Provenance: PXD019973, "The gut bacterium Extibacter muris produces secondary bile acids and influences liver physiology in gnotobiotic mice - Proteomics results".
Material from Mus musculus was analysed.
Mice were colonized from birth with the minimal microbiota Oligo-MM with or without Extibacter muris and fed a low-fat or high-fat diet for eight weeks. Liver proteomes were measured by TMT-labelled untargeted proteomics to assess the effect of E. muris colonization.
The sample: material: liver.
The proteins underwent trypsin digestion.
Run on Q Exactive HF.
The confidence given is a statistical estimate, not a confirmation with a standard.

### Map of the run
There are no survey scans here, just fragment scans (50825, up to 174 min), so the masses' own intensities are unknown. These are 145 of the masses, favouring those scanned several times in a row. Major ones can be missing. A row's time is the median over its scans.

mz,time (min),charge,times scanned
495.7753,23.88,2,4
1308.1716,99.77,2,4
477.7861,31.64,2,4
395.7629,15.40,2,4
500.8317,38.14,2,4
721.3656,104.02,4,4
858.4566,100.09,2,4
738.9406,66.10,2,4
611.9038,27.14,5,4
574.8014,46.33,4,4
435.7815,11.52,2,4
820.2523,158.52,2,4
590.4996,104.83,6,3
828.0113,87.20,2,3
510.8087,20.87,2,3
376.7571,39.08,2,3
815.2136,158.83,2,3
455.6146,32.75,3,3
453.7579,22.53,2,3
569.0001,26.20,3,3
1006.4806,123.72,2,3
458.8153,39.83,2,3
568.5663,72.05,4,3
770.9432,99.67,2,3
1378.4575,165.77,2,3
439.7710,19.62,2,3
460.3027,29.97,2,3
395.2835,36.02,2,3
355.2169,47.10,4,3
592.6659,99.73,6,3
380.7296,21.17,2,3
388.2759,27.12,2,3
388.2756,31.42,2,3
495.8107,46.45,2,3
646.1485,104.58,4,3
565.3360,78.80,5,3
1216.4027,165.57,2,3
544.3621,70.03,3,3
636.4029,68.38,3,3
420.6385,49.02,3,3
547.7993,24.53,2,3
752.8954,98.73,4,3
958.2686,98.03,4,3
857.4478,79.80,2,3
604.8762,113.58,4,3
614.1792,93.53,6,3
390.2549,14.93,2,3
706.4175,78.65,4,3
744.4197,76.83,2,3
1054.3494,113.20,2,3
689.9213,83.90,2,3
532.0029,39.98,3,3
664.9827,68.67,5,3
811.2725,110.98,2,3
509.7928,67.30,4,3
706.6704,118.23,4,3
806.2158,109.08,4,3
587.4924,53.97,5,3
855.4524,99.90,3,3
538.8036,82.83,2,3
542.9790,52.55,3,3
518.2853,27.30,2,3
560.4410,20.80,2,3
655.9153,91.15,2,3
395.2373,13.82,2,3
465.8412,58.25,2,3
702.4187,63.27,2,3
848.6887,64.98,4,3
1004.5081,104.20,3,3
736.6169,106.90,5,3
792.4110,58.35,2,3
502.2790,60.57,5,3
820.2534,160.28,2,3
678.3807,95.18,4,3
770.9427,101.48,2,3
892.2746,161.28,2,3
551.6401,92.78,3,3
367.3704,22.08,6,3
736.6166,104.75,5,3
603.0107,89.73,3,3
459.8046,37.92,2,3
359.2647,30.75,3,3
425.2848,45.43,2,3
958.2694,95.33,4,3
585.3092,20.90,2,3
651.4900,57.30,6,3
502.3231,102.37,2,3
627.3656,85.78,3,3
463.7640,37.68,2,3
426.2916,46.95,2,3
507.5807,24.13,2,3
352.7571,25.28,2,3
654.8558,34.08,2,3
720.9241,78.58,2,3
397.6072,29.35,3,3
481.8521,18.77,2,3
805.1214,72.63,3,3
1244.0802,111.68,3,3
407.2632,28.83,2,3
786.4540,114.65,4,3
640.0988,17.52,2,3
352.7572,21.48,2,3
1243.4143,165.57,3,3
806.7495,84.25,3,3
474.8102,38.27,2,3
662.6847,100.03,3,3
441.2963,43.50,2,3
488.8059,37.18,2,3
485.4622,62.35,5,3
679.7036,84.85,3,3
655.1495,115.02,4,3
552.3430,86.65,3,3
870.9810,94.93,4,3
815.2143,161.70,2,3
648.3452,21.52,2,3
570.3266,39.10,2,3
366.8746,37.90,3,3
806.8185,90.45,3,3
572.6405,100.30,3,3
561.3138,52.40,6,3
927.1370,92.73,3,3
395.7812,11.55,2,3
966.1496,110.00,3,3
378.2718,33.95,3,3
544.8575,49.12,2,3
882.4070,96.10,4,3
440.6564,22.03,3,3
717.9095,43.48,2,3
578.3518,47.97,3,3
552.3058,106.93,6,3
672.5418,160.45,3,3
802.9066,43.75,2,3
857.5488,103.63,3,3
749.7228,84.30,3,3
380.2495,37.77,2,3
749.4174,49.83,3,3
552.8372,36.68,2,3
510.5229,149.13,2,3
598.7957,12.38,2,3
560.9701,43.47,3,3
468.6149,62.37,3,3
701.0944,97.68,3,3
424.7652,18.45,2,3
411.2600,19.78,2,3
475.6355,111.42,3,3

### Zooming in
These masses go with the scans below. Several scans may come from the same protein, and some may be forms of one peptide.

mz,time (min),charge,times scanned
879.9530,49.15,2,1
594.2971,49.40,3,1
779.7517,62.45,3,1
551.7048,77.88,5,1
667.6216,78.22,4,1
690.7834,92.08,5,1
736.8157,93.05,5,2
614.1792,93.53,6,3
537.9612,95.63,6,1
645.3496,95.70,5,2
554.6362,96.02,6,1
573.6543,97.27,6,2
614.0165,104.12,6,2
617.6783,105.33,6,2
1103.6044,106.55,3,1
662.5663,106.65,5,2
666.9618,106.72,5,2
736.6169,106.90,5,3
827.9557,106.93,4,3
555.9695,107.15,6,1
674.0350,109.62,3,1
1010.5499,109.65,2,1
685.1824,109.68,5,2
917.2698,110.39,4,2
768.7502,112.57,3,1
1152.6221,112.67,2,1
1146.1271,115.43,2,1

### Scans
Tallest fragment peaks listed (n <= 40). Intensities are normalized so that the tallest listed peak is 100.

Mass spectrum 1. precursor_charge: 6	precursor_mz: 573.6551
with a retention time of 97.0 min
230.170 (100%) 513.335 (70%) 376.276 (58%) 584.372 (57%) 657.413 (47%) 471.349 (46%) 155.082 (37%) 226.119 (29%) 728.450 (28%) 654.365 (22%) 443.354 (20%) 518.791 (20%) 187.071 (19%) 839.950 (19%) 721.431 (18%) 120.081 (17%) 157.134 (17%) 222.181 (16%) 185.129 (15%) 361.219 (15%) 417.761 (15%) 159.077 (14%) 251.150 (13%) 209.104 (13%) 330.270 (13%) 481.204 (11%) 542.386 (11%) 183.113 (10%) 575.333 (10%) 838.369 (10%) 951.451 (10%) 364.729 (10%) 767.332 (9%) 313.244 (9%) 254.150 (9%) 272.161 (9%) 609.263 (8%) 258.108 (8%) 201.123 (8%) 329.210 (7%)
Best hit: (tmt)-KIADALASAAGHLDDLPGALSALSDLHAHK(tmt) (prob. 75%); K(tmt)IADALASAAGHLDDLPGALSALSDLHAHK(tmt) (prob. 10%)
Peaks accounted for (top candidate): internal PG 155.082; internal IA-CO 157.134; internal AS 159.077; internal LS-H2O 183.113; internal IA 185.129; internal AD 187.071; internal LS 201.123; internal HA 209.104; internal PGA 226.119; cleaved tag 230.170; internal HL 251.150; internal LAS-H2O 254.150; internal ADA 258.108; internal LAS 272.161; b4(2+) 329.210; a1 330.270; y4(2+) 361.219; b5(2+) 364.729; y1 376.276; y5(2+) 417.761; a2 443.354; b2 471.349; internal HLDD 481.204; y2 513.335; y7(2+) 518.791; b3 542.386; y8(2+) 575.333; y3 584.372; y10(2+) 654.365; b4 657.413; y4 721.431; b5 728.450; b15(2+) 839.950

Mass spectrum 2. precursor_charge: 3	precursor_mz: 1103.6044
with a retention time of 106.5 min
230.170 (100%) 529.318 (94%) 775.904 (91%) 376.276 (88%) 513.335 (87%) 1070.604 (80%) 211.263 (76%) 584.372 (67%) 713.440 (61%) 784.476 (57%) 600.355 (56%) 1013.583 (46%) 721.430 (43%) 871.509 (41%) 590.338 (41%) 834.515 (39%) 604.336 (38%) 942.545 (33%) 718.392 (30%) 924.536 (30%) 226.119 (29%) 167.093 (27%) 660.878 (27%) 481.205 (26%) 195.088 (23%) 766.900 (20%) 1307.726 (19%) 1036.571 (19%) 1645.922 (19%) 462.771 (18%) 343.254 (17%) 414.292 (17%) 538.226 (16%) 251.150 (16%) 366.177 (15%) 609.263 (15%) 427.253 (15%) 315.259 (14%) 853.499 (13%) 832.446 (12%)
Best hit: (tmt)-IADALASAAGHLDDLPGALSALSDLHAHK(tmt) (prob. 99%)
Peaks accounted for: internal GH-CO 167.093; internal GH 195.088; internal PGA 226.119; cleaved tag 230.170; internal HL 251.150; a1 315.259; b1 343.254; internal HLD 366.177; y1 376.276; b2 414.292; internal HLDD 481.205; y2 513.335; b3 529.318; y3 584.372; b4 600.355; b11(2+) 604.336; b12(2+) 660.878; b5 713.440; b13(2+) 718.392; y4 721.430; b14-H2O(2+) 766.900; b14(2+) 775.904; b6 784.476; b15(2+) 832.446; y5 834.515; b7-H2O 853.499; b7 871.509; b8-H2O 924.536; b8 942.545; b9 1013.583; y7 1036.571; b10 1070.604; y10 1307.726; y14 1645.922

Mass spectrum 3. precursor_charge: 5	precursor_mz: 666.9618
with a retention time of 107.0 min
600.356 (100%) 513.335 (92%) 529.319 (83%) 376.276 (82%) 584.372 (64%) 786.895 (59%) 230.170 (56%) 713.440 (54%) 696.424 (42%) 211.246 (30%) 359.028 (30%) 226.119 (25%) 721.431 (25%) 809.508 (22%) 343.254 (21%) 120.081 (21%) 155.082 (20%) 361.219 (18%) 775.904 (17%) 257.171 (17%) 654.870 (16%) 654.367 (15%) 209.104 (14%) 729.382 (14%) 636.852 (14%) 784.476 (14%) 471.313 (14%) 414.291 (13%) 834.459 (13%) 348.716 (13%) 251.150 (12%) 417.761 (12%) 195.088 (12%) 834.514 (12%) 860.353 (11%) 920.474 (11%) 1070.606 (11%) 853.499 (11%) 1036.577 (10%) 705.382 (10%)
Relative to scan 2, this peptide measures about 21.98 Da heavier. Recurring here: scan 2's b6, b10, y1, y2, y3, y4, y5 and y7. Moved by the same mass, divided by the ion's charge: scan 2's b13(2+) to 729.382, b14(2+) to 786.895.
Best hit: (tmt)-IADALASAAGHLDDLPGALSALSDLHAHK(tmt), carrying a sodium ion in place of a proton (+21.982 Da) at an undetermined site (prob. 90%)
Peaks accounted for: internal PG 155.082; internal GH 195.088; internal HA 209.104; internal PGA 226.119; cleaved tag 230.170; internal HL 251.150; y2(2+) 257.171; b1 343.254; y4(2+) 361.219; y1 376.276; b2 414.291; y5(2+) 417.761; y2 513.335; b3 529.319; y3 584.372; b4 600.356; y10(2+) 654.367; y10(2+)+i 654.870; b5 713.440; y4 721.431; b13(2+) 729.382; b6 784.476; b14(2+) 786.895; y5 834.514; b7-H2O 853.499; b17(2+) 920.474; y7 1036.577; b10 1070.606

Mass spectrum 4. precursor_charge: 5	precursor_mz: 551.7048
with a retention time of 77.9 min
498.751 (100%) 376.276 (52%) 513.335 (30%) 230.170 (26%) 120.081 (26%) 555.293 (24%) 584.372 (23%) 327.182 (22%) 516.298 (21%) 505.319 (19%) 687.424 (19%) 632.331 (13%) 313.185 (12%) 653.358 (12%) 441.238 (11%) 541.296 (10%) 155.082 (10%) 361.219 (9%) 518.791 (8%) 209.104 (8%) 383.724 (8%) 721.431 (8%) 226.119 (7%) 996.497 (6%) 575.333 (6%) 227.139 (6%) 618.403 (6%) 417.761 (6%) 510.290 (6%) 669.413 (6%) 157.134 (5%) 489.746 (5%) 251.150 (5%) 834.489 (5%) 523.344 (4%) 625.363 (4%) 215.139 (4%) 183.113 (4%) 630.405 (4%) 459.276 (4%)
Against scan 2, the neutral mass is about 554.30 Da lighter. Shared peaks include that scan's y1, y2, y3 and y4. Shifted by that mass, divided by the ion's charge: that scan's b9 to 459.276 (b3 here), b10 to 516.298 (b4 here), b11(2+) to 327.182 (b5(2+) here), b12(2+) to 383.724 (b6(2+) here), b13(2+) to 441.238 (b7(2+) here).
Best hit: (tmt)-SAAGHLDDLPGALSALSDLHAHK(tmt) (prob. 99%)
Peaks accounted for: internal PG 155.082; internal HA 209.104; internal PGA 226.119; cleaved tag 230.170; internal HL 251.150; b5(2+) 327.182; y4(2+) 361.219; y1 376.276; b6(2+) 383.724; y5(2+) 417.761; b7(2+) 441.238; b3 459.276; b8-H2O(2+) 489.746; b8(2+) 498.751; y2 513.335; b4 516.298; y7(2+) 518.791; b9(2+) 555.293; y8(2+) 575.333; y3 584.372; a5 625.363; b11(2+) 632.331; b5 653.358; y4 721.431; b8 996.497

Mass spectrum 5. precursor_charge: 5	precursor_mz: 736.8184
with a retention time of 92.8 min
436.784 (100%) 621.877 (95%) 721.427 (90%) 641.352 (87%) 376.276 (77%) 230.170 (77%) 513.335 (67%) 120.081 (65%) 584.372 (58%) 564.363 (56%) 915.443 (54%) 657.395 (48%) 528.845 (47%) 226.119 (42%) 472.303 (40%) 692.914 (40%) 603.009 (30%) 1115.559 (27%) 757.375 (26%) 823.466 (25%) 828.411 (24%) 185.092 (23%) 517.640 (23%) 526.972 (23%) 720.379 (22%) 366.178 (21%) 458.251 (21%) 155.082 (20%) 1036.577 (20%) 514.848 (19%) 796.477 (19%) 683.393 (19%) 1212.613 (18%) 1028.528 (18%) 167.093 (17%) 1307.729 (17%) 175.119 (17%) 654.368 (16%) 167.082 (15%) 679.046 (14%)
Against scan 4, the neutral mass is about 925.57 Da heavier. Recurring here: that scan's y1, y2, y3 and y4.
Best hit: (tmt)-K(tmt)VADALAS(fo)AAGHLDDLPGALSALSDLHAHK(tmt) (prob. 90%)
Peaks accounted for: internal PG 155.082; internal PGA 226.119; cleaved tag 230.170; internal HLD 366.178; y1 376.276; b4(2+) 436.784; b5(2+) 472.303; y2 513.335; b12(3+) 526.972; b6(2+) 528.845; b7(2+) 564.363; y3 584.372; b14(3+) 603.009; b8(2+) 621.877; b15(3+) 641.352; y10(2+) 654.368; b9(2+) 657.395; b16(3+) 679.046; b10(2+) 692.914; y4 721.427; y14(2+) 823.466; y7 1036.577; y10 1307.729

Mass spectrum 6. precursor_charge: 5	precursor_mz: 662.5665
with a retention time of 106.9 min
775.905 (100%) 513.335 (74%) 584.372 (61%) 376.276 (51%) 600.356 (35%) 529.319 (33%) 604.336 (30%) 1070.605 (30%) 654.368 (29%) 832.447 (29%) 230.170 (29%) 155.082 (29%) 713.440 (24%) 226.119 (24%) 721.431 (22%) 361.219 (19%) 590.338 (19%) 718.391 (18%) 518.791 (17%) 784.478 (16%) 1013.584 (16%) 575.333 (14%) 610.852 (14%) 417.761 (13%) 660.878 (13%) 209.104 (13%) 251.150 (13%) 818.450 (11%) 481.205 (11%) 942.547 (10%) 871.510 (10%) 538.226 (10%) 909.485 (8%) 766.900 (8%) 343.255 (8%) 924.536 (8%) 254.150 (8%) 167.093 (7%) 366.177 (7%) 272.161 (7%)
Same neutral mass as scan 2, in a different charge state and at about the same time. Recurring here: that scan's b12(2+), b13(2+), b14(2+), b15(2+), y1, y2, y3 and y4.
Best hit: (tmt)-IADALASAAGHLDDLPGALSALSDLHAHK(tmt) (prob. 99%)
Peaks accounted for: internal PG 155.082; internal HA 209.104; internal PGA 226.119; cleaved tag 230.170; internal HL 251.150; internal LAS-H2O 254.150; internal LAS 272.161; b1 343.255; y4(2+) 361.219; internal HLD 366.177; y1 376.276; y5(2+) 417.761; internal HLDD 481.205; y2 513.335; y7(2+) 518.791; b3 529.319; y8(2+) 575.333; y3 584.372; b4 600.356; b11(2+) 604.336; y9(2+) 610.852; y10(2+) 654.368; b12(2+) 660.878; b5 713.440; b13(2+) 718.391; y4 721.431; b14-H2O(2+) 766.900; b14(2+) 775.905; b6 784.478; b15(2+) 832.447; b7 871.510; b17(2+) 909.485; b8-H2O 924.536; b8 942.547; b9 1013.584; b10 1070.605

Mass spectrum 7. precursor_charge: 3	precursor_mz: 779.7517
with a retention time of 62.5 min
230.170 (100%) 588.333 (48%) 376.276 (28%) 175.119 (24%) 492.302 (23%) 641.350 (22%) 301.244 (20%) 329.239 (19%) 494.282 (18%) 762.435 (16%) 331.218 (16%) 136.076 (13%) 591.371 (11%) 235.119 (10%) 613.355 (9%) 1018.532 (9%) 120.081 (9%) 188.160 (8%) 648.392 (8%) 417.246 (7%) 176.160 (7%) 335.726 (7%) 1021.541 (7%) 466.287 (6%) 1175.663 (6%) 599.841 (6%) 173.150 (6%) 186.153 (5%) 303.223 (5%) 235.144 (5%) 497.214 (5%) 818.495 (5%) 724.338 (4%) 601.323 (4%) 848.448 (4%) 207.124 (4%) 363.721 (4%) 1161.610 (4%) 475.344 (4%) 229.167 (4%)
Best hit: (tmt)-TYFPHFDVSHGSAQVK(tmt)G selected as M+2 (prob. 70%)
Peaks accounted for: Imm-F 120.081; Imm-Y 136.076; cleaved tag 230.170; a1 303.223; b1 331.218; a2 466.287; b2 494.282; internal PHFD 497.214; y10(2+) 599.841; a3 613.355; b3 641.350; y6 818.495

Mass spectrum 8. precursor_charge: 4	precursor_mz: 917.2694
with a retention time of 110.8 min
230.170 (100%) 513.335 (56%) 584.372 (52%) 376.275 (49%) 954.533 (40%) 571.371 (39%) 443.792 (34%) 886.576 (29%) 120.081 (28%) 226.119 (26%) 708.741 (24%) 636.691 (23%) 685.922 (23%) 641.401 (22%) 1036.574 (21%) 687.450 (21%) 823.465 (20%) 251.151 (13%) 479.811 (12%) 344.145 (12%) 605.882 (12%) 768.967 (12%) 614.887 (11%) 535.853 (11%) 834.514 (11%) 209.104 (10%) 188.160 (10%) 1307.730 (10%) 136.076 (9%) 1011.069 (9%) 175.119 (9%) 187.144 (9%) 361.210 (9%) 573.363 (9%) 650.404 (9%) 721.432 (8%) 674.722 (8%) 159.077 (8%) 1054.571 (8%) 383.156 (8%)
Compared with scan 6, the neutral mass is about 357.25 Da heavier. The peaks in common include that scan's y1, y2, y3 and y4. Shifted by that mass, divided by the ion's charge: scan 6's b3 to 886.576 (b4 here), b14(2+) to 954.533 (b15(2+) here), b15(2+) to 1011.069 (b16(2+) here).
Best hit: (tmt)-K(tmt)IADALASAAGHLDDLPGALSALSDLHAHK(tmt) (prob. 99%)
Peaks accounted for: internal AS 159.077; internal HA 209.104; internal PGA 226.119; cleaved tag 230.170; internal HL 251.151; internal LDD 344.145; y1 376.275; b4(2+) 443.792; y2 513.335; b6(2+) 535.853; b7(2+) 571.371; y3 584.372; b8-H2O(2+) 605.882; b8(2+) 614.887; b15(3+) 636.691; b9-H2O(2+) 641.401; b9(2+) 650.404; b10(2+) 685.922; y4 721.432; y14(2+) 823.465; y5 834.514; b4 886.576; b15(2+) 954.533; b16(2+) 1011.069; y7 1036.574; y10 1307.730

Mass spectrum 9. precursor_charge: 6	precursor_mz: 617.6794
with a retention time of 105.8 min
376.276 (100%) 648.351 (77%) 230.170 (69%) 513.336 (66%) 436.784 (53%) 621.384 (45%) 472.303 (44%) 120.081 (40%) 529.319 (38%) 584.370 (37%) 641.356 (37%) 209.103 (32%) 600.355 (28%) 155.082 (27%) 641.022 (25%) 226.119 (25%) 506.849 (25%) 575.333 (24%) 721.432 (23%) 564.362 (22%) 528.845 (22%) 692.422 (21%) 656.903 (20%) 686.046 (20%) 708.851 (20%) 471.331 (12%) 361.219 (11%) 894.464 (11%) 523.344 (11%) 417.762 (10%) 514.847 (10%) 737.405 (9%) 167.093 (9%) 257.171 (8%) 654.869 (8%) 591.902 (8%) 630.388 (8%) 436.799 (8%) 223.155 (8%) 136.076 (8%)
Best hit: (tmt)-K(tmt)VADALANAAGHLDDLPGALSALSDLHAHK(tmt) and a sodium ion in place of a proton (+21.982 Da), position not fixed by the fragments (prob. 90%)
Peaks accounted for: internal PG 155.082; internal HA 209.103; internal PGA 226.119; cleaved tag 230.170; y2(2+) 257.171; y4(2+) 361.219; y1 376.276; y5(2+) 417.762; b4(2+) 436.784; b5(2+) 472.303; y2 513.336; b6(2+) 528.845; b7(2+) 564.362; y8(2+) 575.333; y3 584.370; b8(2+) 621.384; b15(3+) 648.351; b9(2+) 656.903; b16(3+) 686.046; b10(2+) 692.422; y4 721.432; b18(3+) 737.405

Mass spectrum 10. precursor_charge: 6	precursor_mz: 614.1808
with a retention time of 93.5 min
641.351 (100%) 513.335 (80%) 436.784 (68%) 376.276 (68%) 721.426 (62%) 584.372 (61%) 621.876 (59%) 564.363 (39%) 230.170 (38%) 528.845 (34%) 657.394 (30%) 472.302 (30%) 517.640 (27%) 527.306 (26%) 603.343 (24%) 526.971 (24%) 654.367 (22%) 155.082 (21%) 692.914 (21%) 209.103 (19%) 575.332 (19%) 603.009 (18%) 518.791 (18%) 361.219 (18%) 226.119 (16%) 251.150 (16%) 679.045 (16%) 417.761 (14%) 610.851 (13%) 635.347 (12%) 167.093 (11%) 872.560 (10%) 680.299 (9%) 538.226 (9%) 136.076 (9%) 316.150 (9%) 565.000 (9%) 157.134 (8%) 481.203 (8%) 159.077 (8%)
The same neutral mass as scan 5, in a different charge state. Shared peaks include that scan's b14(3+), b15(3+), b16(3+), y1, y2, y3, y4 and y10(2+).
Best hit: (tmt)-K(tmt)VADALAS(fo)AAGHLDDLPGALSALSDLHAHK(tmt) (prob. 90%)
Peaks accounted for: internal PG 155.082; internal SA 159.077; internal HA 209.103; internal PGA 226.119; cleaved tag 230.170; internal HL 251.150; internal LSD 316.150; y4(2+) 361.219; y1 376.276; y5(2+) 417.761; b4(2+) 436.784; b5(2+) 472.302; internal HLDD 481.203; y2 513.335; y7(2+) 518.791; b12(3+) 526.971; b12(3+)+i 527.306; b6(2+) 528.845; b7(2+) 564.363; y8(2+) 575.332; y3 584.372; b14(3+) 603.009; b14(3+)+i 603.343; y9(2+) 610.851; b8(2+) 621.876; b15(3+) 641.351; y10(2+) 654.367; b9(2+) 657.394; b16(3+) 679.045; b10(2+) 692.914; y4 721.426; b4 872.560

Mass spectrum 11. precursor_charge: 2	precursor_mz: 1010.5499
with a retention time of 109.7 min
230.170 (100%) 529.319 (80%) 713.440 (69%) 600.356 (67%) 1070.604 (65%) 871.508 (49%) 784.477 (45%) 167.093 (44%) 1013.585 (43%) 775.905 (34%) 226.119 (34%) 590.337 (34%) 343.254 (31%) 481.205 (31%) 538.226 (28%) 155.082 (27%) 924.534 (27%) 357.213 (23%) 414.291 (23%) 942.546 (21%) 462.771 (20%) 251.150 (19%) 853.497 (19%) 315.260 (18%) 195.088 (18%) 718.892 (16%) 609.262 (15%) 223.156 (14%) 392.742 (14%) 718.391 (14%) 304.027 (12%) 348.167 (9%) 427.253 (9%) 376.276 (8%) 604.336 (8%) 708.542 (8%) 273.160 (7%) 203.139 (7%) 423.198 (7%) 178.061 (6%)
Relative to scan 2, the neutral mass is about 1288.71 Da lighter. Recurring here: that scan's b6, b7, b8, b9, b10, b11(2+), b13(2+) and b14(2+). Shifted by that mass: that scan's y14 to 357.213 (y4 here).
Best hit: (tmt)-IADALASAAGHLDDLPGAL (prob. 99%)
Peaks accounted for: internal PG 155.082; internal GH-CO 167.093; internal GH 195.088; y2 203.139; internal HL-CO 223.156; internal PGA 226.119; cleaved tag 230.170; internal HL 251.150; a1 315.260; b1 343.254; y4 357.213; b2 414.291; internal GHLD 423.198; internal HLDD 481.205; b3 529.319; b4 600.356; b11(2+) 604.336; b5 713.440; b13(2+) 718.391; b13(2+)+i 718.892; b14(2+) 775.905; b6 784.477; b7-H2O 853.497; b7 871.508; b8-H2O 924.534; b8 942.546; b9 1013.585; b10 1070.604

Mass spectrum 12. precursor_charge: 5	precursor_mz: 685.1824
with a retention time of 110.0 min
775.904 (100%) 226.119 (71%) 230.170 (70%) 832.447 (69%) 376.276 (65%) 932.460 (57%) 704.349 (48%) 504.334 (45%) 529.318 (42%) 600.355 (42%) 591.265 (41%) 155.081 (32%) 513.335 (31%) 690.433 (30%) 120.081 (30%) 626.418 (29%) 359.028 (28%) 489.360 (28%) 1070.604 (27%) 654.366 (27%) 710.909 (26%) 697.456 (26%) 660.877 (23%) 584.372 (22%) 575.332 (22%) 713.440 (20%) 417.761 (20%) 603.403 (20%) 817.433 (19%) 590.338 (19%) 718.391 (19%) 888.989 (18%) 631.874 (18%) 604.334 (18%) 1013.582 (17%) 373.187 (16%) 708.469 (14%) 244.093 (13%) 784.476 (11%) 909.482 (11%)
Compared with scan 6, this peptide measures about 113.08 Da heavier. Recurring here: scan 6's b9, b10, b11(2+), b12(2+), b13(2+), b14(2+), b15(2+) and b17(2+). Shifted by that mass, divided by the ion's charge: that scan's y1 to 489.360 (y2 here), y2 to 626.418 (y3 here), y3 to 697.456 (y4 here), y4(2+) to 417.761 (y5(2+) here), y7(2+) to 575.332 (y8(2+) here).
Best hit: (tmt)-IADALASAAGHLDDLPGALSALSDLHAHK(tmt)L (prob. 99%)
Peaks accounted for: internal PG 155.081; internal PGA 226.119; cleaved tag 230.170; y5(2+) 417.761; y2 489.360; b3 529.318; y8(2+) 575.332; b4 600.355; b11(2+) 604.334; y3 626.418; y9(2+) 631.874; b12(2+) 660.877; y4 697.456; y11(2+) 710.909; b5 713.440; b13(2+) 718.391; b14(2+) 775.904; b6 784.476; b15(2+) 832.447; b17(2+) 909.482; b9 1013.582; b10 1070.604

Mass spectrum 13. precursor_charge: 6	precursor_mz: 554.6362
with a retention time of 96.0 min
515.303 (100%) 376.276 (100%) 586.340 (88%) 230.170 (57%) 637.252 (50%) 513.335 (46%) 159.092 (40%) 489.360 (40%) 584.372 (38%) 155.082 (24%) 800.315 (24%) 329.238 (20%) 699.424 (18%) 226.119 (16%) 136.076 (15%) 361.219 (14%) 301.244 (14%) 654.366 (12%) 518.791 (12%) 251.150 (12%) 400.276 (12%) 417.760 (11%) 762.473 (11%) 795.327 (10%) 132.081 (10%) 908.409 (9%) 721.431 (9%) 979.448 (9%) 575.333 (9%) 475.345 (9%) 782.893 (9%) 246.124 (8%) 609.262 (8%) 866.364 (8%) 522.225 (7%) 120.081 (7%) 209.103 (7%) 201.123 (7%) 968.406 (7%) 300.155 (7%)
Relative to scan 9, the neutral mass is about 378.26 Da lighter. The peaks in common include scan 9's y1, y2, y3, y4, y4(2+), y5(2+) and y8(2+).
Best hit: (tmt)-VADALAN(deam)AAGHLDDLPGALSALSDLHAHK(tmt) (prob. 90%)
Peaks accounted for: internal PG 155.082; internal LS 201.123; internal HA 209.103; internal PGA 226.119; cleaved tag 230.170; internal HL 251.150; internal DAL 300.155; a1 301.244; b1 329.238; y4(2+) 361.219; y1 376.276; b2 400.276; y5(2+) 417.760; y2 513.335; b3 515.303; y7(2+) 518.791; y8(2+) 575.333; y3 584.372; b4 586.340; y10(2+) 654.366; b5 699.424; y4 721.431; b14(2+) 782.893

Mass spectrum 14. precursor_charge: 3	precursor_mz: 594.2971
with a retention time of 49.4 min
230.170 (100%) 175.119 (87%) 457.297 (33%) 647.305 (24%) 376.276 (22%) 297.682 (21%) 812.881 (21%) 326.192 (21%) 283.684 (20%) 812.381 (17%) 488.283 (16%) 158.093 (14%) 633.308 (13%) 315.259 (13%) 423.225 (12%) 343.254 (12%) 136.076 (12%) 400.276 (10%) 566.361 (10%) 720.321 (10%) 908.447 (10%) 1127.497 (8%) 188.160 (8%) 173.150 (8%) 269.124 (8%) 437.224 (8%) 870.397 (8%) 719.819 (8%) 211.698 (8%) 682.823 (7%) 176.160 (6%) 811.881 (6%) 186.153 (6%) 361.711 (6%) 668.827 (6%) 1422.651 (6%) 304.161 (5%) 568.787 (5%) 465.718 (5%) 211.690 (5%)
Best hit: (tmt)-IGGHGAEYGAEALER, carrying a sodium ion in place of a proton (+21.982 Da) at an undetermined site (prob. 90%)
Peaks accounted for: Imm-Y 136.076; y1-NH3 158.093; y1 175.119; cleaved tag 230.170; b4(2+) 297.682; y2 304.161; a1 315.259; b5(2+) 326.192; b1 343.254; b6(2+) 361.711; b2 400.276; b7(2+) 437.224; b3 457.297; y4 488.283; b11(2+) 647.305; b12(2+) 682.823; y14(2+) 719.819; y14(2+)+i 720.321; y8 908.447

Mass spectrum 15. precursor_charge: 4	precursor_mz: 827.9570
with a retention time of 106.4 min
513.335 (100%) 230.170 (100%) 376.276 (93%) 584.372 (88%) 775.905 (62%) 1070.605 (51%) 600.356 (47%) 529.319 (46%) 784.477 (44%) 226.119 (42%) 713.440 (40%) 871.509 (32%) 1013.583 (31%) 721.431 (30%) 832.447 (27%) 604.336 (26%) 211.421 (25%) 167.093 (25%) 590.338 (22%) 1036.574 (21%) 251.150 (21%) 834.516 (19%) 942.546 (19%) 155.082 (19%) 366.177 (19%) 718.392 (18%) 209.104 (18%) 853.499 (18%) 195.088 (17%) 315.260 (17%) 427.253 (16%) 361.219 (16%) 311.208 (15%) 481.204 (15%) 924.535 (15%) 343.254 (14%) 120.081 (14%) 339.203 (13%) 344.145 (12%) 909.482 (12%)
Same neutral mass as scan 6, in a different charge state and at about the same time. Shared peaks include scan 6's b14(2+), b15(2+), b17(2+), y1, y2, y3, y4 and y4(2+).
Best hit: (tmt)-IADALASAAGHLDDLPGALSALSDLHAHK(tmt) (prob. 99%)
Peaks accounted for: internal PG 155.082; internal GH-CO 167.093; internal GH 195.088; internal HA 209.104; internal PGA 226.119; cleaved tag 230.170; internal HL 251.150; a1 315.260; internal LPGA 339.203; b1 343.254; internal LDD 344.145; y4(2+) 361.219; internal HLD 366.177; y1 376.276; internal HLDD 481.204; y2 513.335; b3 529.319; y3 584.372; b4 600.356; b11(2+) 604.336; b5 713.440; b13(2+) 718.392; y4 721.431; b14(2+) 775.905; b6 784.477; b15(2+) 832.447; y5 834.516; b7-H2O 853.499; b7 871.509; b17(2+) 909.482; b8-H2O 924.535; b8 942.546; b9 1013.583; y7 1036.574; b10 1070.605

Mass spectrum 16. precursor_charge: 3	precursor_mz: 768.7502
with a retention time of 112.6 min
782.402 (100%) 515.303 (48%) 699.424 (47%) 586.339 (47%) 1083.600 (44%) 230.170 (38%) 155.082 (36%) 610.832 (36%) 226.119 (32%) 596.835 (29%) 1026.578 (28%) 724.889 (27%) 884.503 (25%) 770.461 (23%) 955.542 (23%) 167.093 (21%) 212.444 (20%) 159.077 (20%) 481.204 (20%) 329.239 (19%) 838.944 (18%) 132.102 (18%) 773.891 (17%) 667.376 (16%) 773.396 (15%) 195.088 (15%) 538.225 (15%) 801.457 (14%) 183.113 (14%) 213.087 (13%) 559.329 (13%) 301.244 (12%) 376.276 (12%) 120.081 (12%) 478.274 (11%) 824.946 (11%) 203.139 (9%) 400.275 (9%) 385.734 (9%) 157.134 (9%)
Relative to scan 13, this peptide measures about 1018.54 Da lighter. Recurring here: that scan's b1, b2, b3, b4 and b5.
Best hit: (tmt)-VADALANAAGHLDDLPGALSAL (prob. 99%)
Peaks accounted for: y1 132.102; internal PG 155.082; internal SA 159.077; internal GH-CO 167.093; internal GH 195.088; y2 203.139; internal PGA 226.119; cleaved tag 230.170; a1 301.244; b1 329.239; b2 400.275; internal HLDD 481.204; b3 515.303; b4 586.339; b11(2+) 610.832; b12(2+) 667.376; b5 699.424; b13(2+) 724.889; b6 770.461; b14-H2O(2+) 773.396; b14-NH3(2+) 773.891; b14(2+) 782.402; b15(2+) 838.944; b7 884.503; b8 955.542; b9 1026.578; b10 1083.600

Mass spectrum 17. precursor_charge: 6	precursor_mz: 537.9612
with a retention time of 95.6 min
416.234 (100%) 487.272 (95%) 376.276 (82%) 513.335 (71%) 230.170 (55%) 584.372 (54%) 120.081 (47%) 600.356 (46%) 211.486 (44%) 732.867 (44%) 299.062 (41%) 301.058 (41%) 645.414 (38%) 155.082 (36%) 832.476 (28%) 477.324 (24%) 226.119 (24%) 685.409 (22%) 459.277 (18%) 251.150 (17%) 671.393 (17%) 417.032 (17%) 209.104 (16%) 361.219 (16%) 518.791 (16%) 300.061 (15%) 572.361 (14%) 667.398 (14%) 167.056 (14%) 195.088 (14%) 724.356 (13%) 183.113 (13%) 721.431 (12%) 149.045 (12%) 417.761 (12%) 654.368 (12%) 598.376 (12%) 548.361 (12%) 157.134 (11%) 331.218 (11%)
Relative to scan 13, this peptide measures about 100.05 Da lighter. The peaks in common include that scan's y1, y2, y3, y4, y4(2+), y5(2+), y7(2+) and y10(2+). Shifted by that mass, divided by the ion's charge: that scan's b14(2+) to 732.867 (b13(2+) here).
Best hit: (tmt)-ADALANAAGHLDDLPGALSALSDLHAHK(tmt) (prob. 90%)
Peaks accounted for: internal PG 155.082; internal GH 195.088; internal HA 209.104; internal PGA 226.119; cleaved tag 230.170; internal HL 251.150; y4(2+) 361.219; y1 376.276; b2 416.234; y5(2+) 417.761; a3 459.277; b3 487.272; y2 513.335; y7(2+) 518.791; a4 572.361; y3 584.372; b4 600.356; y10(2+) 654.368; b5 671.393; y4 721.431; b13-NH3(2+) 724.356; b13(2+) 732.867

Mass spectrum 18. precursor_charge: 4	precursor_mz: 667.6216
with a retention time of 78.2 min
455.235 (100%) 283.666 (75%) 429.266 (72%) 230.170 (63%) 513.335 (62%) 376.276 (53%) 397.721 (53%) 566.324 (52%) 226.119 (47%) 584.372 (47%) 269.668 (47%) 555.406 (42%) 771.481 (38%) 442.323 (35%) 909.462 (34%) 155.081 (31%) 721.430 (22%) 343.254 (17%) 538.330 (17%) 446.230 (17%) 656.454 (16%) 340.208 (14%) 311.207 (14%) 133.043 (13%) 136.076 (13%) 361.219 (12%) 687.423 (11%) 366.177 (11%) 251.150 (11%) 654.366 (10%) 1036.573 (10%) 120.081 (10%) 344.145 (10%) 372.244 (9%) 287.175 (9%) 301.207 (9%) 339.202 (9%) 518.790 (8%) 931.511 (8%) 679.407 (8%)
Against scan 4, this peptide measures about 87.03 Da lighter. The peaks in common include that scan's y1, y2, y3, y4, y4(2+) and y7(2+). Shifted by that mass, divided by the ion's charge: that scan's b3 to 372.244 (b2 here), b4 to 429.266 (b3 here), b5 to 566.324 (b4 here), b5(2+) to 283.666 (b4(2+) here), b6(2+) to 340.208 (b5(2+) here).
Best hit: (tmt)-AAGHLDDLPGALSALSDLHAHK(tmt) (prob. 99%)
Peaks accounted for: internal PG 155.081; internal PGA 226.119; cleaved tag 230.170; internal HL 251.150; b4(2+) 283.666; b1 301.207; internal LPGA 339.202; b5(2+) 340.208; internal LDD 344.145; y4(2+) 361.219; internal HLD 366.177; b2 372.244; y1 376.276; b6(2+) 397.721; b3 429.266; b7-H2O(2+) 446.230; b7(2+) 455.235; y2 513.335; y7(2+) 518.790; a4 538.330; b4 566.324; y3 584.372; y10(2+) 654.366; b5 679.407; y4 721.430; b7 909.462; y7 1036.573

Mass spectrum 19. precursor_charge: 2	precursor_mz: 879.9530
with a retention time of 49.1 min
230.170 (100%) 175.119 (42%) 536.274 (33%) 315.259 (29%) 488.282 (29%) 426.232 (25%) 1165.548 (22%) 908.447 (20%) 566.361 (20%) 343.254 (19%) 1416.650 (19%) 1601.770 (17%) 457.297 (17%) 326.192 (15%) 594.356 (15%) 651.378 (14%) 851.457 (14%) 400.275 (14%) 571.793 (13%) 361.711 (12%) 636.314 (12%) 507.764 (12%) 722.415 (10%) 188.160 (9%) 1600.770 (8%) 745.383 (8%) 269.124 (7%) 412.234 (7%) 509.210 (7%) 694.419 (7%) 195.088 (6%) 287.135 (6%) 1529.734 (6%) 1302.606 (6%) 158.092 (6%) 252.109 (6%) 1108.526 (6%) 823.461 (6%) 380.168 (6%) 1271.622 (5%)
Compared with scan 14, this peptide measures about 21.98 Da lighter. The peaks in common include that scan's b1, b2, b3, y1, y4 and y8. Moved by the same mass, divided by the ion's charge: scan 14's b7(2+) to 426.232, b11(2+) to 636.314.
Best hit: (tmt)-IGGHGAEYGAEALER (prob. 99%)
Peaks accounted for: y1-NH3 158.092; y1 175.119; internal GH 195.088; cleaved tag 230.170; internal GGH 252.109; y2-NH3 287.135; a1 315.259; b1 343.254; b2 400.275; b7(2+) 426.232; b3 457.297; y4 488.282; b8(2+) 507.764; b9(2+) 536.274; a4 566.361; b10(2+) 571.793; b4 594.356; b11(2+) 636.314; b5 651.378; a6 694.419; b6 722.415; y7 745.383; a7 823.461; b7 851.457; y8 908.447; y10 1108.526; y11 1165.548; b11 1271.622; y12 1302.606; y14 1416.650

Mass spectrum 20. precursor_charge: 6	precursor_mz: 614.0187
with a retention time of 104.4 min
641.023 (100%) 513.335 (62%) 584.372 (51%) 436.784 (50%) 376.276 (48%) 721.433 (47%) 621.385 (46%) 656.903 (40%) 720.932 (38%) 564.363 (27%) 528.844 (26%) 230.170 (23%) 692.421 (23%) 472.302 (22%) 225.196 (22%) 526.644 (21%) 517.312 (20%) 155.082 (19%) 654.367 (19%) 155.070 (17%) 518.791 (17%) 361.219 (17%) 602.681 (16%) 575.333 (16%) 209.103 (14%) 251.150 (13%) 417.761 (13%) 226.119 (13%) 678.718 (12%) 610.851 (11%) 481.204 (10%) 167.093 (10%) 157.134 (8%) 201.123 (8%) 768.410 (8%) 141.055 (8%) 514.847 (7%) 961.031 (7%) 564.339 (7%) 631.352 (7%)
Relative to scan 9, the neutral mass is about 21.96 Da lighter. The peaks in common include scan 9's b10(2+), y1, y2, y3, y4, y4(2+), y5(2+) and y8(2+). Shifted by that mass, divided by the ion's charge: that scan's b15(3+) to 641.023, b16(3+) to 678.718.
Best hit: (tmt)-K(tmt)VADALANAAGHLDDLPGALSALSDLHAHK(tmt) (prob. 90%)
Peaks accounted for: internal PG 155.082; internal LS 201.123; internal HA 209.103; internal PGA 226.119; cleaved tag 230.170; internal HL 251.150; y4(2+) 361.219; y1 376.276; y5(2+) 417.761; b4(2+) 436.784; b5(2+) 472.302; internal HLDD 481.204; y2 513.335; y7(2+) 518.791; b12(3+) 526.644; b6(2+) 528.844; b13(3+) 564.339; b7(2+) 564.363; y8(2+) 575.333; y3 584.372; b14(3+) 602.681; y9(2+) 610.851; b8(2+) 621.385; b15(3+) 641.023; y10(2+) 654.367; b9(2+) 656.903; b16(3+) 678.718; b10(2+) 692.421; b11(2+) 720.932; y4 721.433; b15(2+) 961.031

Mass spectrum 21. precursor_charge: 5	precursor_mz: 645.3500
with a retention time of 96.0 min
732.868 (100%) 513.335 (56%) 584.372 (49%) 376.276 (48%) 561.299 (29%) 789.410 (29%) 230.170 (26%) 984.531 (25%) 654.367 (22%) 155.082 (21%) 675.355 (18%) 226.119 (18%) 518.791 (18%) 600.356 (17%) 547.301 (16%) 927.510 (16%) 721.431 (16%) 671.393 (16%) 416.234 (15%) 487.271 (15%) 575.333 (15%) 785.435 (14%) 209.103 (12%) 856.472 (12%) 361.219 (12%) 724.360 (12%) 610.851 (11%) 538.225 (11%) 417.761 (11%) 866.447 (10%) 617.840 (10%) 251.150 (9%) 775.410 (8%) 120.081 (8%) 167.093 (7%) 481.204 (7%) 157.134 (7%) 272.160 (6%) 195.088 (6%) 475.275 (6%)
Same neutral mass as scan 17, in a different charge state and at about the same time. The peaks in common include that scan's y1, y2, y3, y4, y4(2+), y5(2+), y7(2+) and y10(2+).
Best hit: (tmt)-ADALANAAGHLDDLPGALSALSDLHAHK(tmt) (prob. 99%)
Peaks accounted for: internal PG 155.082; internal GH-CO 167.093; internal GH 195.088; internal HA 209.103; internal PGA 226.119; cleaved tag 230.170; internal HL 251.150; internal ALS 272.160; y4(2+) 361.219; y1 376.276; b2 416.234; y5(2+) 417.761; y6(2+) 475.275; internal HLDD 481.204; b3 487.271; y2 513.335; y7(2+) 518.791; b10(2+) 561.299; y8(2+) 575.333; y3 584.372; b4 600.356; y9(2+) 610.851; b11(2+) 617.840; y10(2+) 654.367; b5 671.393; b12(2+) 675.355; y4 721.431; b13-NH3(2+) 724.360; b13(2+) 732.868; b6 785.435; b14(2+) 789.410; b7 856.472; b16(2+) 866.447; b8 927.510; b9 984.531

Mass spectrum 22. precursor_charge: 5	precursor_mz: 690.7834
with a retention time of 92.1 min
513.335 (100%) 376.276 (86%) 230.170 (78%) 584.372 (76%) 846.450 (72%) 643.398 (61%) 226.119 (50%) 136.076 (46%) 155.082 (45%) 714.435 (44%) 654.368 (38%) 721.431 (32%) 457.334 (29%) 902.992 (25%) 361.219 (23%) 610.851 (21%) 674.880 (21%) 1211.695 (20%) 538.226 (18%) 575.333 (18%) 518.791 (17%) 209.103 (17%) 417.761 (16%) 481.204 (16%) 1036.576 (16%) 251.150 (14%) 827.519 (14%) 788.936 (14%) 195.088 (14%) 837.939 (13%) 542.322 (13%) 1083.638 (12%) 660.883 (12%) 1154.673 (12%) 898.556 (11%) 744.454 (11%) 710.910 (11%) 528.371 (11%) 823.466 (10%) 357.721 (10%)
Relative to scan 20, this peptide measures about 229.19 Da lighter. The peaks in common include that scan's y3, y4, y4(2+), y5(2+), y7(2+), y8(2+), y9(2+) and y10(2+). Moved by the same mass, divided by the ion's charge: scan 20's b9(2+) to 542.322, b15(2+) to 846.450.
Best hit: K(tmt)VADALANAAGHLDDLPGALSALSDLHAHK(tmt) (prob. 99%)
Peaks accounted for: internal PG 155.082; internal GH 195.088; internal HA 209.103; internal PGA 226.119; cleaved tag 230.170; internal HL 251.150; b5(2+) 357.721; y4(2+) 361.219; y1 376.276; y5(2+) 417.761; b2 457.334; internal HLDD 481.204; y2 513.335; y7(2+) 518.791; b3 528.371; b9(2+) 542.322; y8(2+) 575.333; y3 584.372; y9(2+) 610.851; b4 643.398; y10(2+) 654.368; b12(2+) 674.880; y11(2+) 710.910; b5 714.435; y4 721.431; b14(2+) 788.936; y14(2+) 823.466; b6 827.519; b15-NH3(2+) 837.939; b15(2+) 846.450; b7 898.556; b16(2+) 902.992; y7 1036.576; b9 1083.638; b10 1154.673; b11 1211.695

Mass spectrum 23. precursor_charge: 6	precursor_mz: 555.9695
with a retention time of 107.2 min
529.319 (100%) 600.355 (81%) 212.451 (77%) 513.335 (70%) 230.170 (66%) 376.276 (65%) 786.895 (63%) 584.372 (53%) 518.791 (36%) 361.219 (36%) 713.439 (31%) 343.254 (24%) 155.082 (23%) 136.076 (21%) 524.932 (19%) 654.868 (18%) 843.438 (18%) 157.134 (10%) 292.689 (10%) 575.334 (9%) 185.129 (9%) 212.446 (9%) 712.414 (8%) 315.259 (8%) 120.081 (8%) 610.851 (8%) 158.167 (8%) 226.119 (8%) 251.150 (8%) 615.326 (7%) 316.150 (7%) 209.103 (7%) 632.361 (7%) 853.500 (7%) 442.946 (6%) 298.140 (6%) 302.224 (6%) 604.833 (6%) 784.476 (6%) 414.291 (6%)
Same neutral mass as scan 3, in a different charge state and at about the same time. Shared peaks include that scan's b4, b5, b6, b14(2+), y1, y2, y3 and y4(2+).
Best hit: (tmt)-IADALASAAGHLDDLPGALSALSDLHAHK(tmt) + a sodium ion in place of a proton (+21.982 Da) (site open) (prob. 90%)
Peaks accounted for: internal PG 155.082; internal AL-CO 157.134; internal AL 185.129; internal HA 209.103; internal PGA 226.119; cleaved tag 230.170; internal HL 251.150; y3(2+) 292.689; internal LSD-H2O 298.140; a1 315.259; internal LSD 316.150; b1 343.254; y4(2+) 361.219; y1 376.276; b2 414.291; y2 513.335; y7(2+) 518.791; b3 529.319; y8(2+) 575.334; y3 584.372; b4 600.355; y9(2+) 610.851; b5 713.439; b6 784.476; b14(2+) 786.895; b15(2+) 843.438; b7-H2O 853.500

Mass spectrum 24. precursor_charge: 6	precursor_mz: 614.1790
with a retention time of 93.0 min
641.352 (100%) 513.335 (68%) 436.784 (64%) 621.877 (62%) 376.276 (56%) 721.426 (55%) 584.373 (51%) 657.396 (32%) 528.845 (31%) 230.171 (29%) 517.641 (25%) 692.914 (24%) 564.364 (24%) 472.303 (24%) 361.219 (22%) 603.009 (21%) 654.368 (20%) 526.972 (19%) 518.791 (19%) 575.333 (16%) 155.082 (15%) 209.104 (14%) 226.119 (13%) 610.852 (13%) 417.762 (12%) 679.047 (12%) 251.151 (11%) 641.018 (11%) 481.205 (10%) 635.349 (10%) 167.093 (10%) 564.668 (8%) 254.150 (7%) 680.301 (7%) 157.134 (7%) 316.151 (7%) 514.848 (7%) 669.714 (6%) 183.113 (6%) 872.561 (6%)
Compared with scan 20, the neutral mass is about 0.96 Da heavier. The peaks in common include that scan's y3, y4, y4(2+), y5(2+), y7(2+), y8(2+), y9(2+) and y10(2+). Shifted by that mass, divided by the ion's charge: scan 20's b8(2+) to 621.877, b9(2+) to 657.396, b10(2+) to 692.914, b12(3+) to 526.972, b13(3+) to 564.668.
Best hit: (tmt)-K(tmt)VADALAN(deam)AAGHLDDLPGALSALSDLHAHK(tmt) (prob. 99%)
Peaks accounted for: internal PG 155.082; internal HA 209.104; internal PGA 226.119; cleaved tag 230.171; internal HL 251.151; internal LSD 316.151; y4(2+) 361.219; y1 376.276; y5(2+) 417.762; b4(2+) 436.784; b5(2+) 472.303; internal HLDD 481.205; y2 513.335; y7(2+) 518.791; b12(3+) 526.972; b6(2+) 528.845; b7(2+) 564.364; b13(3+) 564.668; y8(2+) 575.333; y3 584.373; b14(3+) 603.009; y9(2+) 610.852; b8(2+) 621.877; b15(3+) 641.352; y10(2+) 654.368; b9(2+) 657.396; b16(3+) 679.047; b10(2+) 692.914; y4 721.426; b4 872.561

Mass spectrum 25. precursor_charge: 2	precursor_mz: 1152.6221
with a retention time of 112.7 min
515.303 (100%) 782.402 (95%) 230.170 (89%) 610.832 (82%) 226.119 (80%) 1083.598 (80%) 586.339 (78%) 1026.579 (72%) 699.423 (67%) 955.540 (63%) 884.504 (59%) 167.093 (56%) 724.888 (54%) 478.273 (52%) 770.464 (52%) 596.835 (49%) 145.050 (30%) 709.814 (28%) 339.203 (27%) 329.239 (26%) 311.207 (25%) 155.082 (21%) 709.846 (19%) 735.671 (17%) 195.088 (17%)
The same neutral mass as scan 16, in a different charge state and at about the same time. Recurring here: scan 16's b6, b7, b8, b9, b10, b11(2+), b13(2+) and b14(2+).
Best hit: (tmt)-VADALANAAGHLDDLPGALSAL (prob. 99%)
Peaks accounted for: internal PG 155.082; internal GH-CO 167.093; internal GH 195.088; internal PGA 226.119; cleaved tag 230.170; b1 329.239; internal LPGA 339.203; b3 515.303; b4 586.339; b11(2+) 610.832; b5 699.423; b13(2+) 724.888; b6 770.464; b14(2+) 782.402; b7 884.504; b8 955.540; b9 1026.579; b10 1083.598

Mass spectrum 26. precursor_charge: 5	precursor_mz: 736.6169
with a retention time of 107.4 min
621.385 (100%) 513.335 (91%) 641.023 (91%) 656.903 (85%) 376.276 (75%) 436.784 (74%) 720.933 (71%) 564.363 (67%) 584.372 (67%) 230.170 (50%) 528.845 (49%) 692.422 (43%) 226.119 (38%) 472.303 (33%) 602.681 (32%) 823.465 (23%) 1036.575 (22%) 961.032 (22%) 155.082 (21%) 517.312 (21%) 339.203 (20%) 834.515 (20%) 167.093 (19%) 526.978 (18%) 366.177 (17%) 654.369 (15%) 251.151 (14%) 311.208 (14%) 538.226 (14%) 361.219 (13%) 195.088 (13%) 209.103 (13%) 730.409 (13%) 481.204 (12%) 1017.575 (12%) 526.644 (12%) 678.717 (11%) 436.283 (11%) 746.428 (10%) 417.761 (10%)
The same neutral mass as scan 20, at another charge, but 3 min later. Shared peaks include scan 20's b15(3+), b16(3+), y1, y2, y3, y4(2+), y5(2+) and y10(2+).
Best hit: (tmt)-K(tmt)VADALANAAGHLDDLPGALSALSDLHAHK(tmt) (prob. 99%)
Peaks accounted for: internal PG 155.082; internal GH-CO 167.093; internal GH 195.088; internal HA 209.103; internal PGA 226.119; cleaved tag 230.170; internal HL 251.151; internal LPGA 339.203; y4(2+) 361.219; internal HLD 366.177; y1 376.276; y5(2+) 417.761; b4(2+) 436.784; b5(2+) 472.303; internal HLDD 481.204; y2 513.335; b12(3+) 526.644; b12(3+)+i 526.978; b6(2+) 528.845; b7(2+) 564.363; y3 584.372; b14(3+) 602.681; b8(2+) 621.385; b15(3+) 641.023; y10(2+) 654.369; b9(2+) 656.903; b16(3+) 678.717; b10(2+) 692.422; b11(2+) 720.933; y12(2+) 746.428; y14(2+) 823.465; y5 834.515; b15(2+) 961.032; b16(2+) 1017.575; y7 1036.575

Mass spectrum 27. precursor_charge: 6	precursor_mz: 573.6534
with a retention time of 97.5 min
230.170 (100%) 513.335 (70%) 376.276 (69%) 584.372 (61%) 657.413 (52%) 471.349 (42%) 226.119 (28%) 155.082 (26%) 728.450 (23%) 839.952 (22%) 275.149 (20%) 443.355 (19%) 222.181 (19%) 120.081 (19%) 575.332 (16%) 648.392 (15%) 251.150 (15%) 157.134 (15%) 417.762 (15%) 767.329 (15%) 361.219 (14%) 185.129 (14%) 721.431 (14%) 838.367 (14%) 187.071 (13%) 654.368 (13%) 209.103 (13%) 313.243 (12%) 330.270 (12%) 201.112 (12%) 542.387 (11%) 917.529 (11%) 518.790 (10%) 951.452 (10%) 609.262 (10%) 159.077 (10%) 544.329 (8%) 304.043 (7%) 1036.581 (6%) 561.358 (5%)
Relative to scan 8, the neutral mass is about 229.17 Da lighter. Shared peaks include that scan's y1, y2, y3, y4 and y7. Moved by the same mass, divided by the ion's charge: scan 8's b4 to 657.413, b15(2+) to 839.952.
Best hit: (tmt)-KIADALASAAGHLDDLPGALSALSDLHAHK(tmt) (prob. 65%); K(tmt)IADALASAAGHLDDLPGALSALSDLHAHK(tmt) (prob. 25%)
Peaks accounted for (top candidate): internal PG 155.082; internal IA-CO 157.134; internal AS 159.077; internal IA 185.129; internal AD 187.071; internal HA 209.103; internal PGA 226.119; cleaved tag 230.170; internal HL 251.150; a1 330.270; y4(2+) 361.219; y1 376.276; y5(2+) 417.762; a2 443.355; b2 471.349; y2 513.335; y7(2+) 518.790; b3 542.387; y8(2+) 575.332; y3 584.372; y10(2+) 654.368; b4 657.413; y4 721.431; b5 728.450; b15(2+) 839.952; y7 1036.581

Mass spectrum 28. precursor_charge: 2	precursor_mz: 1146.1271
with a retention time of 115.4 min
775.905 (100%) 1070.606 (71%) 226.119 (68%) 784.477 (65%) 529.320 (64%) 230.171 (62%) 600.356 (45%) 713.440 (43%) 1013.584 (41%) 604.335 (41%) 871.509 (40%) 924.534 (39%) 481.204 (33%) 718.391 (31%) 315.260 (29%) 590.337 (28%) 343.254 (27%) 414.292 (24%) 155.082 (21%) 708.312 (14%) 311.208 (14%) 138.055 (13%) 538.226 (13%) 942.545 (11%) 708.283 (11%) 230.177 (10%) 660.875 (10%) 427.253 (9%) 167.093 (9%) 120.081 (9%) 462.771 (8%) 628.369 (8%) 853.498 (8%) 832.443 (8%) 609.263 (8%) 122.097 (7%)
Relative to scan 11, the neutral mass is about 271.15 Da heavier. The peaks in common include that scan's b6, b7, b8, b9, b10, b11(2+), b13(2+) and b14(2+). Moved by the same mass: that scan's y4 to 628.369 (y7 here).
Best hit: (tmt)-IADALASAAGHLDDLPGALSAL (prob. 99%)
Peaks accounted for: internal PG 155.082; internal PGA 226.119; cleaved tag 230.171; a1 315.260; b1 343.254; b2 414.292; internal HLDD 481.204; b3 529.320; b4 600.356; b11(2+) 604.335; y7 628.369; b12(2+) 660.875; b5 713.440; b13(2+) 718.391; b14(2+) 775.905; b6 784.477; b15(2+) 832.443; b7-H2O 853.498; b7 871.509; b8-H2O 924.534; b8 942.545; b9 1013.584; b10 1070.606

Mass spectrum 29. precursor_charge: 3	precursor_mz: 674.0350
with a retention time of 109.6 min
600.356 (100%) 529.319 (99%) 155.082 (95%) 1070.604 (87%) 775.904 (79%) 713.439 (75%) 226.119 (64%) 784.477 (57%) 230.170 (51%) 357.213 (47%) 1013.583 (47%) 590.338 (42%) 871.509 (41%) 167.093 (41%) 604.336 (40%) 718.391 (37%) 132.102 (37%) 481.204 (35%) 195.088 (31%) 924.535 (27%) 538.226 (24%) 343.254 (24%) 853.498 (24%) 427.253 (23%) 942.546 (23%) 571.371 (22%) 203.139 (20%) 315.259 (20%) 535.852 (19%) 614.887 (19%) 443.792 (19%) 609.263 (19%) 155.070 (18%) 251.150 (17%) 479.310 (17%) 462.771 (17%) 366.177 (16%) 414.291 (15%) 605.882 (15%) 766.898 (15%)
Same neutral mass as scan 11, in a different charge state and at about the same time. The peaks in common include scan 11's b8, b9, b10, b11(2+), b13(2+), b14(2+), y2 and y4.
Best hit: (tmt)-IADALASAAGHLDDLPGAL (prob. 99%)
Peaks accounted for: y1 132.102; internal PG 155.082; internal GH-CO 167.093; internal GH 195.088; y2 203.139; internal PGA 226.119; cleaved tag 230.170; internal HL 251.150; a1 315.259; b1 343.254; y4 357.213; internal HLD 366.177; b2 414.291; internal HLDD 481.204; b3 529.319; b4 600.356; b11(2+) 604.336; b5 713.439; b13(2+) 718.391; b14-H2O(2+) 766.898; b14(2+) 775.904; b6 784.477; b7-H2O 853.498; b7 871.509; b8-H2O 924.535; b8 942.546; b9 1013.583; b10 1070.604

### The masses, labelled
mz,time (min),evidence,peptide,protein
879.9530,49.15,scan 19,(tmt)-IGGHGAEYGAEALER,Hba (or a close relative)
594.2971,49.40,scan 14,(tmt)-IGGHGAEYGAEALER with a sodium ion in place of a proton (+21.982 Da); the site is not settled,Hba (or a close relative)
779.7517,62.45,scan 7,(tmt)-TYFPHFDVSHGSAQVK(tmt)G selected as M+2 (uncertain),"Hba (or a close relative), if the peptide is right"
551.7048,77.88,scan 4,(tmt)-SAAGHLDDLPGALSALSDLHAHK(tmt),Hba (or a close relative)
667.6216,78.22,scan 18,(tmt)-AAGHLDDLPGALSALSDLHAHK(tmt),Hba (or a close relative)
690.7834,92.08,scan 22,K(tmt)VADALANAAGHLDDLPGALSALSDLHAHK(tmt),a variant or close relative of Hba
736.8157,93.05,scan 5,(tmt)-K(tmt)VADALAS(fo)AAGHLDDLPGALSALSDLHAHK(tmt),Hba (or a close relative)
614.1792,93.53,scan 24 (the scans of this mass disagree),(tmt)-K(tmt)VADALAN(deam)AAGHLDDLPGALSALSDLHAHK(tmt),a variant or close relative of Hba
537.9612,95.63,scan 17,(tmt)-ADALANAAGHLDDLPGALSALSDLHAHK(tmt),a variant or close relative of Hba
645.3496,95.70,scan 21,(tmt)-ADALANAAGHLDDLPGALSALSDLHAHK(tmt),a variant or close relative of Hba
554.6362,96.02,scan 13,(tmt)-VADALAN(deam)AAGHLDDLPGALSALSDLHAHK(tmt),a variant or close relative of Hba
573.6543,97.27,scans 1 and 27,(tmt)-KIADALASAAGHLDDLPGALSALSDLHAHK(tmt) (site uncertain),a variant or close relative of Hba
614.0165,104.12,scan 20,(tmt)-K(tmt)VADALANAAGHLDDLPGALSALSDLHAHK(tmt),a variant or close relative of Hba
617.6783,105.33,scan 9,"(tmt)-K(tmt)VADALANAAGHLDDLPGALSALSDLHAHK(tmt) plus a sodium ion in place of a proton (+21.982 Da), site not determined",a variant or close relative of Hba
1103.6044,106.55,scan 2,(tmt)-IADALASAAGHLDDLPGALSALSDLHAHK(tmt),a variant or close relative of Hba
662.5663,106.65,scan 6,(tmt)-IADALASAAGHLDDLPGALSALSDLHAHK(tmt),a variant or close relative of Hba
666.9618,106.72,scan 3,"(tmt)-IADALASAAGHLDDLPGALSALSDLHAHK(tmt) plus a sodium ion in place of a proton (+21.982 Da), site not determined",a variant or close relative of Hba
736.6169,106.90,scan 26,(tmt)-K(tmt)VADALANAAGHLDDLPGALSALSDLHAHK(tmt),a variant or close relative of Hba
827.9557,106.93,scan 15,(tmt)-IADALASAAGHLDDLPGALSALSDLHAHK(tmt),a variant or close relative of Hba
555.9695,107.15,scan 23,(tmt)-IADALASAAGHLDDLPGALSALSDLHAHK(tmt) with a sodium ion in place of a proton (+21.982 Da) (unlocalised),a variant or close relative of Hba
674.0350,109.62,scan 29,(tmt)-IADALASAAGHLDDLPGAL,a variant or close relative of Hba
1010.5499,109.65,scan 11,(tmt)-IADALASAAGHLDDLPGAL,a variant or close relative of Hba
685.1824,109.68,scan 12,(tmt)-IADALASAAGHLDDLPGALSALSDLHAHK(tmt)L,a variant or close relative of Hba
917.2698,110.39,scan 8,(tmt)-K(tmt)IADALASAAGHLDDLPGALSALSDLHAHK(tmt),a variant or close relative of Hba
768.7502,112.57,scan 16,(tmt)-VADALANAAGHLDDLPGALSAL,a variant or close relative of Hba
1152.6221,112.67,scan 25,(tmt)-VADALANAAGHLDDLPGALSAL,a variant or close relative of Hba
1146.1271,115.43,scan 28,(tmt)-IADALASAAGHLDDLPGALSAL,a variant or close relative of Hba

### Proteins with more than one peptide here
- Scans 1, 2, 3, 4, 5, 6, 8, 9, 10, 11, 12, 13, 14, 15, 16, 17, 18, 19, 20, 21, 22, 23, 24, 25, 26, 27, 28 and 29: 13 peptides of Hemoglobin subunit alpha (Hba, P01942) or of its close relatives. Scan 7 may belong here too.